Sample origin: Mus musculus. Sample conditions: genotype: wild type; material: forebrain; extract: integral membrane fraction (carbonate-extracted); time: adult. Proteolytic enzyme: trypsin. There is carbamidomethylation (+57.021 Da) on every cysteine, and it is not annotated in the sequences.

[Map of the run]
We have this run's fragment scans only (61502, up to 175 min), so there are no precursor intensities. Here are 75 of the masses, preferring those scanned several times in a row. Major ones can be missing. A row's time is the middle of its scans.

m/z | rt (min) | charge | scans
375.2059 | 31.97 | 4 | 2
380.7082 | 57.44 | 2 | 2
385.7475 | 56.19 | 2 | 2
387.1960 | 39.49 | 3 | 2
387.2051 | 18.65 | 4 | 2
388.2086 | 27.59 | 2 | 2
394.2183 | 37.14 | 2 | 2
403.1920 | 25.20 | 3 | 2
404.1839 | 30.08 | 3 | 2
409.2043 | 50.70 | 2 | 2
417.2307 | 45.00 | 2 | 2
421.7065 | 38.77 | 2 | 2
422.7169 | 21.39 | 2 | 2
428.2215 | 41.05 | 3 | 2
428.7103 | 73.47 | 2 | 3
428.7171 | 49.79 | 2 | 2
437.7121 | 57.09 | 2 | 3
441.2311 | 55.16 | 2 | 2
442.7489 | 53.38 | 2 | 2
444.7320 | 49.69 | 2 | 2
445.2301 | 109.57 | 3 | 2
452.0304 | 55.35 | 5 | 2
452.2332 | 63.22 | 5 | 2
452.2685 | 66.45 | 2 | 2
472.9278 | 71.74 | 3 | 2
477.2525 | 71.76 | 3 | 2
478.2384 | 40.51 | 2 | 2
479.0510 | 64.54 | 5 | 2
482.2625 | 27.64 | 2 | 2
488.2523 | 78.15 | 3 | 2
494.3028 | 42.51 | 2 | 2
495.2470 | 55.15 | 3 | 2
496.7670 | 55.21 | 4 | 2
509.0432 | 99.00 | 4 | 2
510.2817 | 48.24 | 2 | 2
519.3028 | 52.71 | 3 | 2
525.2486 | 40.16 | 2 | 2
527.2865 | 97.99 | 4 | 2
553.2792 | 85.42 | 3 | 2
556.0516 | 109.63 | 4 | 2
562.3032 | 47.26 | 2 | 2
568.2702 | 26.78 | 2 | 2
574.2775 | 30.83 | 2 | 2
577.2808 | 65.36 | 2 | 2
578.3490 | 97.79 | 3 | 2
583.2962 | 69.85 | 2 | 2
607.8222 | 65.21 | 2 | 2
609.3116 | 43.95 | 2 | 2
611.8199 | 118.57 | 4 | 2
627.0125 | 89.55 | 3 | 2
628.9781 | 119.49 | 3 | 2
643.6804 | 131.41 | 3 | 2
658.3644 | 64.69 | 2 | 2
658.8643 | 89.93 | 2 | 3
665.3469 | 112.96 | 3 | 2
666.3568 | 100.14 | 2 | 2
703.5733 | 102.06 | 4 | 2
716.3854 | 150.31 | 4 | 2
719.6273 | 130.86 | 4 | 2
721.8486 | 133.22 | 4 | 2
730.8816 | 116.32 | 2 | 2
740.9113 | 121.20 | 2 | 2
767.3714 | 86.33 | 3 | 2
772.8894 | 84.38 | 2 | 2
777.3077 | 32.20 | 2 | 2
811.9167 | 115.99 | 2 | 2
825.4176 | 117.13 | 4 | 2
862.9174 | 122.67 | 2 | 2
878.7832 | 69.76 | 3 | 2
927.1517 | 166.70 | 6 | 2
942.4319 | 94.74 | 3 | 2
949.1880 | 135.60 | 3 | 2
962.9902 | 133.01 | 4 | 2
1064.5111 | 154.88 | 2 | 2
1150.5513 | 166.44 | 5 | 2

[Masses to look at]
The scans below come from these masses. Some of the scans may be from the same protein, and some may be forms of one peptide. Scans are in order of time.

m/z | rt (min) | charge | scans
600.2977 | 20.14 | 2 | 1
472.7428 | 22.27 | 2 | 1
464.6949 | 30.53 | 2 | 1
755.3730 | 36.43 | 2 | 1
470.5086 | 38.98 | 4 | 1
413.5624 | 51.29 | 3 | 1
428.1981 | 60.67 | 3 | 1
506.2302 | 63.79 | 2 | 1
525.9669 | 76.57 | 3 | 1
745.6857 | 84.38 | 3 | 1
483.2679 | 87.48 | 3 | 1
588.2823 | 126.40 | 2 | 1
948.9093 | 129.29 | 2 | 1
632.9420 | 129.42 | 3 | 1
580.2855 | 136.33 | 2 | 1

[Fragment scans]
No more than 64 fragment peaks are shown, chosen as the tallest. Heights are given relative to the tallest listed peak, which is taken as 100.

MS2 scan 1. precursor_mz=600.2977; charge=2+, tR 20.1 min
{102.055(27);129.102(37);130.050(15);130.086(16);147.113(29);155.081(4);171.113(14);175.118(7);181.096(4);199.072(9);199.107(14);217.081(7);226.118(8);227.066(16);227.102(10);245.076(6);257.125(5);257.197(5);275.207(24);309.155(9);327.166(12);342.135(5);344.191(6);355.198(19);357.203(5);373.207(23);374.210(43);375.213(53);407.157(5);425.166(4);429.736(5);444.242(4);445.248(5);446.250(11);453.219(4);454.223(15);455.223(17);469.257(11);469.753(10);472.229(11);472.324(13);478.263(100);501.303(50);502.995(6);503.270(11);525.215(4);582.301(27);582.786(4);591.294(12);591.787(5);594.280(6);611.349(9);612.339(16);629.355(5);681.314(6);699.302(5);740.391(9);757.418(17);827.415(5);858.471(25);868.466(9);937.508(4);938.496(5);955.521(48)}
Proposed peptide: [+27.9949]-SEPTQQPEKK (moderate); else S[+27.9949]EPTQQPEKK (very low)
From: Atlastin-1 (Atl1, Q8BH66)
Fragment assignments for the leading candidate: 102.055 is immonium E, 129.102 is y1-H2O, 130.086 is y1-NH3, 147.113 is y1, 171.113 is PT-CO internal, 181.096 is PT-H2O internal, 199.107 is PT internal, 217.081 is a2, 226.118 is QP internal, 227.066 is b2-H2O, 227.102 is EP internal, 245.076 is b2, 257.125 is QQ internal, 257.197 is y2-H2O, 275.207 is y2, 309.155 is PTQ-H2O internal, 327.166 is PTQ internal, 342.135 is b3, 355.198 is PEK internal, 425.166 is b4-H2O, 429.736 is y7 2+, 455.223 is PTQQ internal, 469.257 is y8-H2O 2+, 469.753 is y8-NH3 2+, 478.263 is y8 2+, 501.303 is y4, 591.294 is precursor-H2O 2+, 591.787 is precursor-NH3 2+, 611.349 is y5-H2O, 612.339 is y5-NH3, 629.355 is y5, 699.302 is b6, 740.391 is y6-NH3, 757.418 is y6, 858.471 is y7, 937.508 is y8-H2O, 938.496 is y8-NH3, 955.521 is y8

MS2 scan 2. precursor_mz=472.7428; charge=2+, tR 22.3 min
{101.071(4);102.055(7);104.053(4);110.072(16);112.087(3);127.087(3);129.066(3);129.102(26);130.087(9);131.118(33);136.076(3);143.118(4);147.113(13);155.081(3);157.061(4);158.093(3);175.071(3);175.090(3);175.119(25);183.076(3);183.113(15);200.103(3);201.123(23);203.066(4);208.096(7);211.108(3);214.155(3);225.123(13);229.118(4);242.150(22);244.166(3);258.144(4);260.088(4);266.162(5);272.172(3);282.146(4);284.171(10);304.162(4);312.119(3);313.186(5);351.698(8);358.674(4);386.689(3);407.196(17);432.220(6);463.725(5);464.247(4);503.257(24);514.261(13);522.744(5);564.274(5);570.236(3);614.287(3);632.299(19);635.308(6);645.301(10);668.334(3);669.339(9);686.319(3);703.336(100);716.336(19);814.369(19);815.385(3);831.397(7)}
Proposed peptide: LQAEAQER (very high)
From: Large ribosomal subunit protein mL64 (Gadd45gip1, Q9CR59)
Fragment assignments: 101.071 is immonium Q, 102.055 is immonium E, 112.087 is immonium R-NH3, 158.093 is y1-NH3, 175.119 is y1, 200.103 is QA internal, 214.155 is a2, 225.123 is b2-NH3, 242.150 is b2, 304.162 is y2, 313.186 is b3, 407.196 is y7-H2O 2+, 432.220 is y3, 503.257 is y4, 614.287 is y5-H2O, 632.299 is y5, 703.336 is y6, 814.369 is y7-NH3, 831.397 is y7

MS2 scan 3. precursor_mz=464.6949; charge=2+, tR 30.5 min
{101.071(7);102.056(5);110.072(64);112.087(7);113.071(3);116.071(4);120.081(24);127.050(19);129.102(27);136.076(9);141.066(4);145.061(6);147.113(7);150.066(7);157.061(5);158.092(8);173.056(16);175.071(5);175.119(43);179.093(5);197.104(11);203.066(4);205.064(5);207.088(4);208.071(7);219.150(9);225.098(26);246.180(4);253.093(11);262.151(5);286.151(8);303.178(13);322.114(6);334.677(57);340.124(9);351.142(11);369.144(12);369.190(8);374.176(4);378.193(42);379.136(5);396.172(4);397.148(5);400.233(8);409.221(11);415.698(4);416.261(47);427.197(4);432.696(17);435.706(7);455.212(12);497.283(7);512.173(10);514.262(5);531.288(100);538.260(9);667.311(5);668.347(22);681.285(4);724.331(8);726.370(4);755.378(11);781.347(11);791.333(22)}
Proposed peptide: M[+15.9949]GGEEFSR (high)
From: Atlastin-1 (Atl1, Q8BH66)
Fragment assignments: 102.056 is immonium E, 112.087 is immonium R-NH3, 120.081 is immonium F, 141.066 is b2-CH4SO, 158.092 is y1-NH3, 175.119 is y1, 205.064 is b2, 262.151 is y2, 409.221 is y3, 432.696 is precursor-CH4SO 2+, 538.260 is y4, 667.311 is y5, 724.331 is y6, 781.347 is y7

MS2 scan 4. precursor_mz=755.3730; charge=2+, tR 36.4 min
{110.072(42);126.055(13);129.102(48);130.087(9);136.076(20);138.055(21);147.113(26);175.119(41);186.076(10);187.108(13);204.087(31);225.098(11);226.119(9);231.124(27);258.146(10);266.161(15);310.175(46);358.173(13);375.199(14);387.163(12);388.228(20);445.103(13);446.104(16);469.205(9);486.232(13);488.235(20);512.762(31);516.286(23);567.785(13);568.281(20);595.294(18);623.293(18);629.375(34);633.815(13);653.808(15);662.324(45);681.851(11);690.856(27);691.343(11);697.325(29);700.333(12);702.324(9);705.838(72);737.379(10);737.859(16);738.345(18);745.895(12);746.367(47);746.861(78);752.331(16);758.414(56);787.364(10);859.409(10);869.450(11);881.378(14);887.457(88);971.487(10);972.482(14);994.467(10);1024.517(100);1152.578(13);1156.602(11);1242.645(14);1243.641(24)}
Proposed peptide: VSGNQHEELQNVR (very high)
From: Atlastin-1 (Atl1, Q8BH66)
Fragment assignments: 110.072 is immonium H, 175.119 is y1, 187.108 is b2, 226.119 is b3-H2O, 358.173 is b4, 387.163 is SGNQ internal, 388.228 is y3, 469.205 is b5-NH3, 486.232 is b5, 512.762 is y8 2+, 516.286 is y4, 567.785 is y9-H2O 2+, 568.281 is y9-NH3 2+, 595.294 is a6, 623.293 is b6, 629.375 is y5, 633.815 is y10 2+, 653.808 is y11-NH3 2+, 662.324 is y11 2+, 697.325 is y12-NH3 2+, 705.838 is y12 2+, 746.367 is precursor-H2O 2+, 746.861 is precursor-NH3 2+, 752.331 is b7, 758.414 is y6, 869.450 is y7-H2O, 881.378 is b8, 887.457 is y7, 994.467 is b9, 1024.517 is y8, 1152.578 is y9

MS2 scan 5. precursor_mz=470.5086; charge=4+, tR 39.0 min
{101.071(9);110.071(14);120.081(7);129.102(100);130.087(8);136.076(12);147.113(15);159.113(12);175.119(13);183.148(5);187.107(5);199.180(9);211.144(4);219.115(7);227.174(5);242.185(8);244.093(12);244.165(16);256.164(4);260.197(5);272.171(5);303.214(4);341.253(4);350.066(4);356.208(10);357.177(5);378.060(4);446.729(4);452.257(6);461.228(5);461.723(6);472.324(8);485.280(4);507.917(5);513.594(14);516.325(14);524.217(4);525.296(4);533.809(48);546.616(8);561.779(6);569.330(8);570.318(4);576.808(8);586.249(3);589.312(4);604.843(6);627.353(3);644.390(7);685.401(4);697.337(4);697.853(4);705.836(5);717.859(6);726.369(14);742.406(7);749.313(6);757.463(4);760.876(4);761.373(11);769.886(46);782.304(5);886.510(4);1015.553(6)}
Proposed peptide: LKVSGNQHEELQNVRK (very high)
From: Atlastin-1 (Atl1, Q8BH66)
Fragment assignments: 101.071 is immonium Q, 110.071 is immonium H, 129.102 is y1-H2O, 130.087 is y1-NH3, 147.113 is y1, 242.185 is b2, 303.214 is y2, 341.253 is b3, 513.594 is y13 3+, 516.325 is y4, 546.616 is y14 3+, 561.779 is b10 2+, 576.808 is y9 2+, 589.312 is y15 3+, 627.353 is y5-NH3, 644.390 is y5, 697.853 is y11 2+, 717.859 is y12-NH3 2+, 726.369 is y12 2+, 757.463 is y6, 760.876 is y13-H2O 2+, 761.373 is y13-NH3 2+, 769.886 is y13 2+, 886.510 is y7, 1015.553 is y8

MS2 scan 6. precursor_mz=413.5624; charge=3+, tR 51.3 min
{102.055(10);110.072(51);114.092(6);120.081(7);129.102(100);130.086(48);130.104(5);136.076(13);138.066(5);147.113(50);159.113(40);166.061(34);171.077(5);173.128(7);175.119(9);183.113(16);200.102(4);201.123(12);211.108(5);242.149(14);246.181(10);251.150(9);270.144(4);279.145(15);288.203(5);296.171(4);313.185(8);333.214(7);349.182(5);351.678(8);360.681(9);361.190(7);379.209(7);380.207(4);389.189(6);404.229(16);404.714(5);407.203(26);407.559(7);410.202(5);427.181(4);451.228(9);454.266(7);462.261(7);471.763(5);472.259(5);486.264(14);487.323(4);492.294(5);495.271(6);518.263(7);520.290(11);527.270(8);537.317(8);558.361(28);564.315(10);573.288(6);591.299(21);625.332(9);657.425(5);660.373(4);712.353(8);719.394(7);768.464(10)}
Proposed peptide: [+27.9949]-HLQLKEESVK (high)
From: Atlastin-1 (Atl1, Q8BH66)
Fragment assignments: 102.055 is immonium E, 110.072 is immonium H, 129.102 is y1-H2O, 130.086 is y1-NH3, 130.104 is y1-H2O M+1, 138.066 is a1, 147.113 is y1, 166.061 is b1, 242.149 is LQ internal, 246.181 is y2, 251.150 is a2, 279.145 is b2, 333.214 is y3, 379.209 is a3, 380.207 is b6-H2O 2+, 389.189 is b3-H2O, 407.203 is b3, 407.559 is precursor-H2O 3+, 462.261 is y4, 471.763 is y8-H2O 2+, 472.259 is y8-NH3 2+, 492.294 is a4, 520.290 is b4, 537.317 is y9 2+, 573.288 is y5-H2O, 591.299 is y5, 719.394 is y6

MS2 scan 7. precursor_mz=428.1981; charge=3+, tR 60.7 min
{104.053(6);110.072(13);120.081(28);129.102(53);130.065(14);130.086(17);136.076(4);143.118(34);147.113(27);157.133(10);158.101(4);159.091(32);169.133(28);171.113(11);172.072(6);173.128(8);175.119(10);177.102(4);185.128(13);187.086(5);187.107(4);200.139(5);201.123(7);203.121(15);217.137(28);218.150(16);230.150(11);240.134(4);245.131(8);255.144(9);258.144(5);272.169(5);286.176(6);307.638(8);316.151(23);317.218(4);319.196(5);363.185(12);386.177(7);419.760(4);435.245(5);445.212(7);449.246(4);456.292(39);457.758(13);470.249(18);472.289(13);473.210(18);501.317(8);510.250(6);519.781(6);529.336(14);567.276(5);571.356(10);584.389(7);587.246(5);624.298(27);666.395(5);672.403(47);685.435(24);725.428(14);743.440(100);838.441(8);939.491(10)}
Proposed peptide: DRNSWGGFSEK (very high)
From: Atlastin-1 (Atl1, Q8BH66)
Fragment assignments: 120.081 is immonium F, 129.102 is y1-H2O, 130.086 is y1-NH3, 147.113 is y1, 159.091 is immonium W, 258.144 is y2-H2O, 363.185 is y3, 386.177 is b3, 445.212 is a4, 473.210 is b4, 510.250 is y4, 567.276 is y5, 624.298 is y6

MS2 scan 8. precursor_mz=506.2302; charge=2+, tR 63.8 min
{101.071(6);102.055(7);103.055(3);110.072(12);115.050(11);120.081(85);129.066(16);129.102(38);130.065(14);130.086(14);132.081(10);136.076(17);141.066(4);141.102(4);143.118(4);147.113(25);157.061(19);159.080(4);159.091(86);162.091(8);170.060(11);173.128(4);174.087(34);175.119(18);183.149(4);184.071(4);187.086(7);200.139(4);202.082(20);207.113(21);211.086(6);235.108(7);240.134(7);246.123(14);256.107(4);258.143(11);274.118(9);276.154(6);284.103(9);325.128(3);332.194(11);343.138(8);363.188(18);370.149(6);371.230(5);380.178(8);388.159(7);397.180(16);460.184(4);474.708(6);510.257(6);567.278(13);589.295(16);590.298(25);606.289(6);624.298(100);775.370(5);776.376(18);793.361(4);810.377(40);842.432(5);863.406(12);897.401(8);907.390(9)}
Compared with scan 7, the neutral mass is about 271.13 Da lighter. The peaks in common include that scan's y1, y3, y4, y5 and y6. Shifted by that mass: scan 7's b4 to 202.082 (b2 here).
Proposed peptide: NSWGGFSEK (very high)
From: Atlastin-1 (Atl1, Q8BH66)
Fragment assignments: 102.055 is immonium E, 115.050 is GG internal, 120.081 is immonium F, 129.102 is y1-H2O, 130.086 is y1-NH3, 147.113 is y1, 159.091 is immonium W, 174.087 is a2, 184.071 is b2-H2O, 202.082 is b2, 207.113 is FS-CO internal, 235.108 is FS internal, 246.123 is SW-CO internal, 256.107 is SW-H2O internal, 258.143 is y2-H2O, 274.118 is SW internal, 276.154 is y2, 363.188 is y3, 370.149 is b3-H2O, 388.159 is b3, 397.180 is y7-NH3 2+, 510.257 is y4, 567.278 is y5, 606.289 is y6-H2O, 624.298 is y6, 793.361 is y7-NH3, 810.377 is y7, 897.401 is y8

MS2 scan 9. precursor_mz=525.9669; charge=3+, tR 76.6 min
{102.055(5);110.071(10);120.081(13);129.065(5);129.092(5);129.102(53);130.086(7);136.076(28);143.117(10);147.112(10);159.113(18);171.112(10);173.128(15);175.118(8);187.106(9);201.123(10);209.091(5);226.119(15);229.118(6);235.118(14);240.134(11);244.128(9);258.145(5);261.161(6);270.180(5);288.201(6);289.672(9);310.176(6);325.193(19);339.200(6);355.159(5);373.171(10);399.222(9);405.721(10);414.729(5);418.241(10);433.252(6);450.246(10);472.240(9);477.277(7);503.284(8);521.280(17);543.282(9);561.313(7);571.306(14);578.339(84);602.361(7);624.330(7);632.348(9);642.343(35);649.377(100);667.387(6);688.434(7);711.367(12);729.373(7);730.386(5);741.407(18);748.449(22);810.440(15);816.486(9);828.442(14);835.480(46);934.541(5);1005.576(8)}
Proposed peptide: DKEVVAVSVAGAFRK (very high)
From: Atlastin-1 (Atl1, Q8BH66)
Fragment assignments: 102.055 is immonium E, 120.081 is immonium F, 129.065 is AG internal, 129.102 is y1-H2O, 130.086 is y1-NH3, 143.117 is VA-CO internal, 147.112 is y1, 159.113 is VS-CO internal, 171.112 is VA internal, 187.106 is VS internal, 201.123 is EV-CO internal, 226.119 is b2-H2O, 229.118 is EV internal, 240.134 is KE-H2O internal, 244.128 is b2, 258.145 is KE internal, 261.161 is y4 2+, 270.180 is VVA internal, 289.672 is y5 2+, 325.193 is y6 2+, 355.159 is b3-H2O, 373.171 is b3, 399.222 is EVVA internal, 405.721 is b8-H2O 2+, 414.729 is b8 2+, 418.241 is y8 2+, 433.252 is y3-NH3, 472.240 is b4, 561.313 is y5-NH3, 571.306 is b5, 578.339 is y5, 602.361 is y12 2+, 624.330 is b6-H2O, 632.348 is y6-NH3, 642.343 is b6, 649.377 is y6, 741.407 is b7, 748.449 is y7, 810.440 is b8-H2O, 828.442 is b8, 835.480 is y8, 934.541 is y9, 1005.576 is y10

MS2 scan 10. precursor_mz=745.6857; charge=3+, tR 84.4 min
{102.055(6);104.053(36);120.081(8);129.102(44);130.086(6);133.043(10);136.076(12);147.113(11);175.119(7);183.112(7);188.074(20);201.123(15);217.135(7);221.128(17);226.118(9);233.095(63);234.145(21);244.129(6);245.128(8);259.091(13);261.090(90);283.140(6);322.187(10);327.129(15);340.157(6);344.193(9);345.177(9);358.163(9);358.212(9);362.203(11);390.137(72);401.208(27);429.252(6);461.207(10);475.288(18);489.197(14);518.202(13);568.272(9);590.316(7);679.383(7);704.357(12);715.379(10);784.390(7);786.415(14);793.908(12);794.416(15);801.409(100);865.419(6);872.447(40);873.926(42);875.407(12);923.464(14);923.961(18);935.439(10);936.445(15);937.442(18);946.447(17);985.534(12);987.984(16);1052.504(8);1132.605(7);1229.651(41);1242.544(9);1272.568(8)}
Proposed peptide: MEEVCGGDKPFLAPNDLQSK (very high)
From: Atlastin-1 (Atl1, Q8BH66)
Fragment assignments: 102.055 is immonium E, 104.053 is immonium M, 120.081 is immonium F, 129.102 is y1-H2O, 130.086 is y1-NH3, 133.043 is immonium C(cam), 147.113 is y1, 217.135 is PF-CO internal, 233.095 is a2, 234.145 is y2, 244.129 is DK internal, 245.128 is PF internal, 259.091 is EE internal, 261.090 is b2, 283.140 is APN internal, 327.129 is PND internal, 344.193 is y3-H2O, 345.177 is y3-NH3, 358.163 is EEV internal, 358.212 is PFL internal, 362.203 is y3, 390.137 is b3, 401.208 is y7 2+, 429.252 is PFLA internal, 461.207 is a4, 475.288 is y4, 489.197 is b4, 568.272 is PNDLQ internal, 590.316 is y5, 679.383 is y12 2+, 704.357 is y6, 784.390 is y7-NH3, 793.908 is y15 2+, 794.416 is y15 2+ M+1, 801.409 is y7, 865.419 is y16-NH3 2+, 872.447 is y8, 873.926 is y16 2+, 923.464 is y17 2+, 923.961 is y17 2+ M+1, 985.534 is y9, 987.984 is y18 2+, 1052.504 is y19 2+, 1132.605 is y10, 1229.651 is y11

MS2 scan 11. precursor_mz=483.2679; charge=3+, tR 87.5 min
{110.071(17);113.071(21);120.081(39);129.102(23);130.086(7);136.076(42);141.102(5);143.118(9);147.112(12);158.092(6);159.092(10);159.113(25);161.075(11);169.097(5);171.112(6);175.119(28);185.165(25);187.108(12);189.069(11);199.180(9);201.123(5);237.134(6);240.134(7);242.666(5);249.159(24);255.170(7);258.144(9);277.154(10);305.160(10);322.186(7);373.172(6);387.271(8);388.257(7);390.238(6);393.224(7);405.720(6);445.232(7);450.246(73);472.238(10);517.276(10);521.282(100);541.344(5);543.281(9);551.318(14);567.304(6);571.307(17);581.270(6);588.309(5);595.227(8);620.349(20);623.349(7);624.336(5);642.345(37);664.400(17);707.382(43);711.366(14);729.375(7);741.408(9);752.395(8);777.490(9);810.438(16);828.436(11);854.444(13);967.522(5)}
Compared with scan 9, this peptide measures about 128.10 Da lighter. The peaks in common include that scan's b3, b4, b5, b6, b7 and b8. Shifted by that mass: that scan's y5 to 450.246 (y4 here), y6 to 521.282 (y5 here), y7 to 620.349 (y6 here), y8 to 707.382 (y7 here).
Proposed peptide: DKEVVAVSVAGAFR (very high)
From: Atlastin-1 (Atl1, Q8BH66)
Fragment assignments: 120.081 is immonium F, 143.118 is VA-CO internal, 158.092 is y1-NH3, 159.113 is VS-CO internal, 169.097 is VS-H2O internal, 171.112 is VA internal, 175.119 is y1, 187.108 is VS internal, 240.134 is KE-H2O internal, 258.144 is KE internal, 277.154 is b5-H2O 2+, 305.160 is y2-NH3, 322.186 is y2, 373.172 is b3, 393.224 is y3, 405.720 is b8-H2O 2+, 450.246 is y4, 472.238 is b4, 521.282 is y5, 571.307 is b5, 620.349 is y6, 624.336 is b6-H2O, 642.345 is b6, 707.382 is y7, 741.408 is b7, 810.438 is b8-H2O, 828.436 is b8

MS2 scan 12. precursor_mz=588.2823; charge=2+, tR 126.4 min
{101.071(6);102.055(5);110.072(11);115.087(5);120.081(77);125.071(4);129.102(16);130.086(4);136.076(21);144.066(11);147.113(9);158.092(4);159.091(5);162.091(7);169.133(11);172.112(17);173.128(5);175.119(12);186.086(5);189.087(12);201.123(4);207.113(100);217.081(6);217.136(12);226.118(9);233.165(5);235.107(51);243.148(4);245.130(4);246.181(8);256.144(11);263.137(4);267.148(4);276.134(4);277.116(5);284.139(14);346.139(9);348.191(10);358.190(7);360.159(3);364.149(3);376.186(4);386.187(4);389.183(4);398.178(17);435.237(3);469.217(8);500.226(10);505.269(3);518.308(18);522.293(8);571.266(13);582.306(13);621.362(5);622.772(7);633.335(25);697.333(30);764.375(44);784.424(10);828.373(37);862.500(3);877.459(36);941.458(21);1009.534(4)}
Proposed peptide: SFLMDFM[+15.9949]LR (very high)
From: Atlastin-1 (Atl1, Q8BH66)
Fragment assignments: 120.081 is immonium F, 158.092 is y1-NH3, 175.119 is y1, 207.113 is a2, 217.136 is LM-CO internal, 235.107 is b2, 245.130 is LM internal, 348.191 is b3, 360.159 is LMD internal, 435.237 is y3, 518.308 is y4-CH4SO, 582.306 is y4, 633.335 is y5-CH4SO, 697.333 is y5, 764.375 is y6-CH4SO, 828.373 is y6, 877.459 is y7-CH4SO, 941.458 is y7

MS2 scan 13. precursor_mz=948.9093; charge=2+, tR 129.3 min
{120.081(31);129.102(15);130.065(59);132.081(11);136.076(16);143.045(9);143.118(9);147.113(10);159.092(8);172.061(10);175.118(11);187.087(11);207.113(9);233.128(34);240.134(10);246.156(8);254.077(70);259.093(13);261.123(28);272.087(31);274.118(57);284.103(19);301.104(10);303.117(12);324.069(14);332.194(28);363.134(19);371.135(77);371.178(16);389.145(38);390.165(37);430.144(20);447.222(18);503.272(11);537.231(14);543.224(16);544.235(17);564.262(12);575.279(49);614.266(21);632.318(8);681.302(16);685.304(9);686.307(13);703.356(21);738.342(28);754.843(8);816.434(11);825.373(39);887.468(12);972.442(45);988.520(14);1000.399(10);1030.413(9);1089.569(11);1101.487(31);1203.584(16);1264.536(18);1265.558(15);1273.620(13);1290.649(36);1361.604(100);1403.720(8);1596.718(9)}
Proposed peptide: DWSFPYEFSYGADGGAK (very high)
From: Atlastin-1 (Atl1, Q8BH66)
Fragment assignments: 120.081 is immonium F, 129.102 is y1-H2O, 136.076 is immonium Y, 147.113 is y1, 159.092 is immonium W, 233.128 is PY-CO internal, 261.123 is PY internal, 274.118 is a2, 284.103 is b2-H2O, 332.194 is y4, 371.135 is b3-H2O, 389.145 is b3, 390.165 is PYE internal, 447.222 is y5, 537.231 is FPYE internal, 575.279 is y7, 681.302 is y13 2+, 738.342 is y8, 754.843 is y14 2+, 825.373 is y9, 972.442 is y10, 1101.487 is y11, 1264.536 is y12, 1361.604 is y13

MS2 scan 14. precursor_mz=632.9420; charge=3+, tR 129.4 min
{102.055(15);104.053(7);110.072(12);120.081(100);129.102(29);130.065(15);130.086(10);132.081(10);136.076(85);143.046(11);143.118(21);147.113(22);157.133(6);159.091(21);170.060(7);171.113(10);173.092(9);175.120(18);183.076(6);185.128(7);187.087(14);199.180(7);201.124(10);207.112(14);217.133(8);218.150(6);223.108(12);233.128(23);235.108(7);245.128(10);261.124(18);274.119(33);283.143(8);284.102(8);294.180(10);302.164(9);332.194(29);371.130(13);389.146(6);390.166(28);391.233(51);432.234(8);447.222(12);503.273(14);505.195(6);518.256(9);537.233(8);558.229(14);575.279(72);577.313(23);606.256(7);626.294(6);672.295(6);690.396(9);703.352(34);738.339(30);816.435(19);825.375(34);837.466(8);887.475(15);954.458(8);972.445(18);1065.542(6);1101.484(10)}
The same neutral mass as scan 13, at another charge and at about the same time. Recurring here: scan 13's y1, y4, y5, y7, y8, y9, y10 and y11.
Proposed peptide: DWSFPYEFSYGADGGAK (very high)
From: Atlastin-1 (Atl1, Q8BH66)
Fragment assignments: 102.055 is immonium E, 120.081 is immonium F, 129.102 is y1-H2O, 130.086 is y1-NH3, 136.076 is immonium Y, 147.113 is y1, 159.091 is immonium W, 201.124 is y2-NH3, 207.112 is SF-CO internal, 217.133 is FP-CO internal, 218.150 is y2, 233.128 is PY-CO internal, 235.108 is SF internal, 245.128 is FP internal, 261.124 is PY internal, 274.119 is a2, 284.102 is b2-H2O, 332.194 is y4, 371.130 is b3-H2O, 389.146 is b3, 390.166 is PYE internal, 447.222 is y5, 518.256 is y6, 537.233 is FPYE internal, 575.279 is y7, 672.295 is y13-H2O 2+, 738.339 is y8, 825.375 is y9, 972.445 is y10, 1101.484 is y11
Probable co-eluting peptide: EANNFLWPFK, 2+, precursor 633.32. Ions: 294.180 is y2, 391.233 is y3, 577.313 is y4, 690.396 is y5, 837.466 is y6

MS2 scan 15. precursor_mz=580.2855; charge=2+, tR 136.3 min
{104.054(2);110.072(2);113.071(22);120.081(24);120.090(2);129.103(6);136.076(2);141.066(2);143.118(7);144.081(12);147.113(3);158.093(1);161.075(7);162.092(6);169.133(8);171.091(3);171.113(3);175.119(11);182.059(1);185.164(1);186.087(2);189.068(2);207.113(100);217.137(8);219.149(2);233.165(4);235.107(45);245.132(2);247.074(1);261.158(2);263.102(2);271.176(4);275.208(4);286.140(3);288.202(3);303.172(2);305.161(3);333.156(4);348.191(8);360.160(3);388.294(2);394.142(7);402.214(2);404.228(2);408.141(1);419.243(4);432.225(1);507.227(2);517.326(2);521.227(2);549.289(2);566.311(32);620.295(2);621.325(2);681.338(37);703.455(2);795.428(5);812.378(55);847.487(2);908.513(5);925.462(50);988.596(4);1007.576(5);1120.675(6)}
Relative to scan 12, this peptide measures about 15.99 Da lighter. The peaks in common include that scan's b2, b3 and y1. Moved by the same mass: scan 12's y3 to 419.243, y4 to 566.311, y5 to 681.338, y6 to 812.378, y7 to 925.462.
Proposed peptide: SFLMDFMLR (very high)
From: Atlastin-1 (Atl1, Q8BH66)
Fragment assignments: 104.054 is immonium M, 120.081 is immonium F, 158.093 is y1-NH3, 175.119 is y1, 207.113 is a2, 217.137 is LM-CO internal, 233.165 is FL-CO internal, 235.107 is b2, 245.132 is LM internal, 247.074 is MD internal, 261.158 is FL internal, 263.102 is DF internal, 271.176 is y2-NH3, 288.202 is y2, 348.191 is b3, 360.160 is LMD internal, 394.142 is MDF internal, 402.214 is y3-NH3, 419.243 is y3, 507.227 is FLMD internal, 549.289 is y4-NH3, 566.311 is y4, 681.338 is y5, 812.378 is y6, 925.462 is y7
Probable co-eluting peptide: GMGGAFVLVLYDEIKK, 3+, precursor 580.65. Ions: 147.113 is y1, 189.068 is b2, 275.208 is y2, 388.294 is y3, 795.428 is y6, 908.513 is y7, 1007.576 is y8

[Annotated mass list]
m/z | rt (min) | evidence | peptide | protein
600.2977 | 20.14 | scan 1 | [+27.9949]-SEPTQQPEKK (site uncertain) | Atl1
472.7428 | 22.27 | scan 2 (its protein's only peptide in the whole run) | LQAEAQER | Gadd45gip1 (rests on one peptide)
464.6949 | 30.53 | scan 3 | M[+15.9949]GGEEFSR | Atl1
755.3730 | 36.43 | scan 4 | VSGNQHEELQNVR | Atl1
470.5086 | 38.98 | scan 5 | LKVSGNQHEELQNVRK | Atl1
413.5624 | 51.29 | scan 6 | [+27.9949]-HLQLKEESVK | Atl1
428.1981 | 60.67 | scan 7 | DRNSWGGFSEK | Atl1
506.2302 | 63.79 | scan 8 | NSWGGFSEK | Atl1
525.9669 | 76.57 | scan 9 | DKEVVAVSVAGAFRK | Atl1
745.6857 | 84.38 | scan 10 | MEEVCGGDKPFLAPNDLQSK | Atl1
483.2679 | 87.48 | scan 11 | DKEVVAVSVAGAFR | Atl1
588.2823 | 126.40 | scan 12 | SFLMDFM[+15.9949]LR | Atl1
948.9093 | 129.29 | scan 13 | DWSFPYEFSYGADGGAK | Atl1
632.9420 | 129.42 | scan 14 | DWSFPYEFSYGADGGAK | Atl1
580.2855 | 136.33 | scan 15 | SFLMDFMLR | Atl1

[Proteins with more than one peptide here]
- Scans 1, 3, 4, 5, 6, 7, 8, 9, 10, 11, 12, 13, 14 and 15: 12 peptides of Atlastin-1 (Atl1, Q8BH66). These scans cover residues 7-17, 64-78, 81-89, 218-234, 240-255, 371-400, 408-415 and 547-556 of its 558 residues.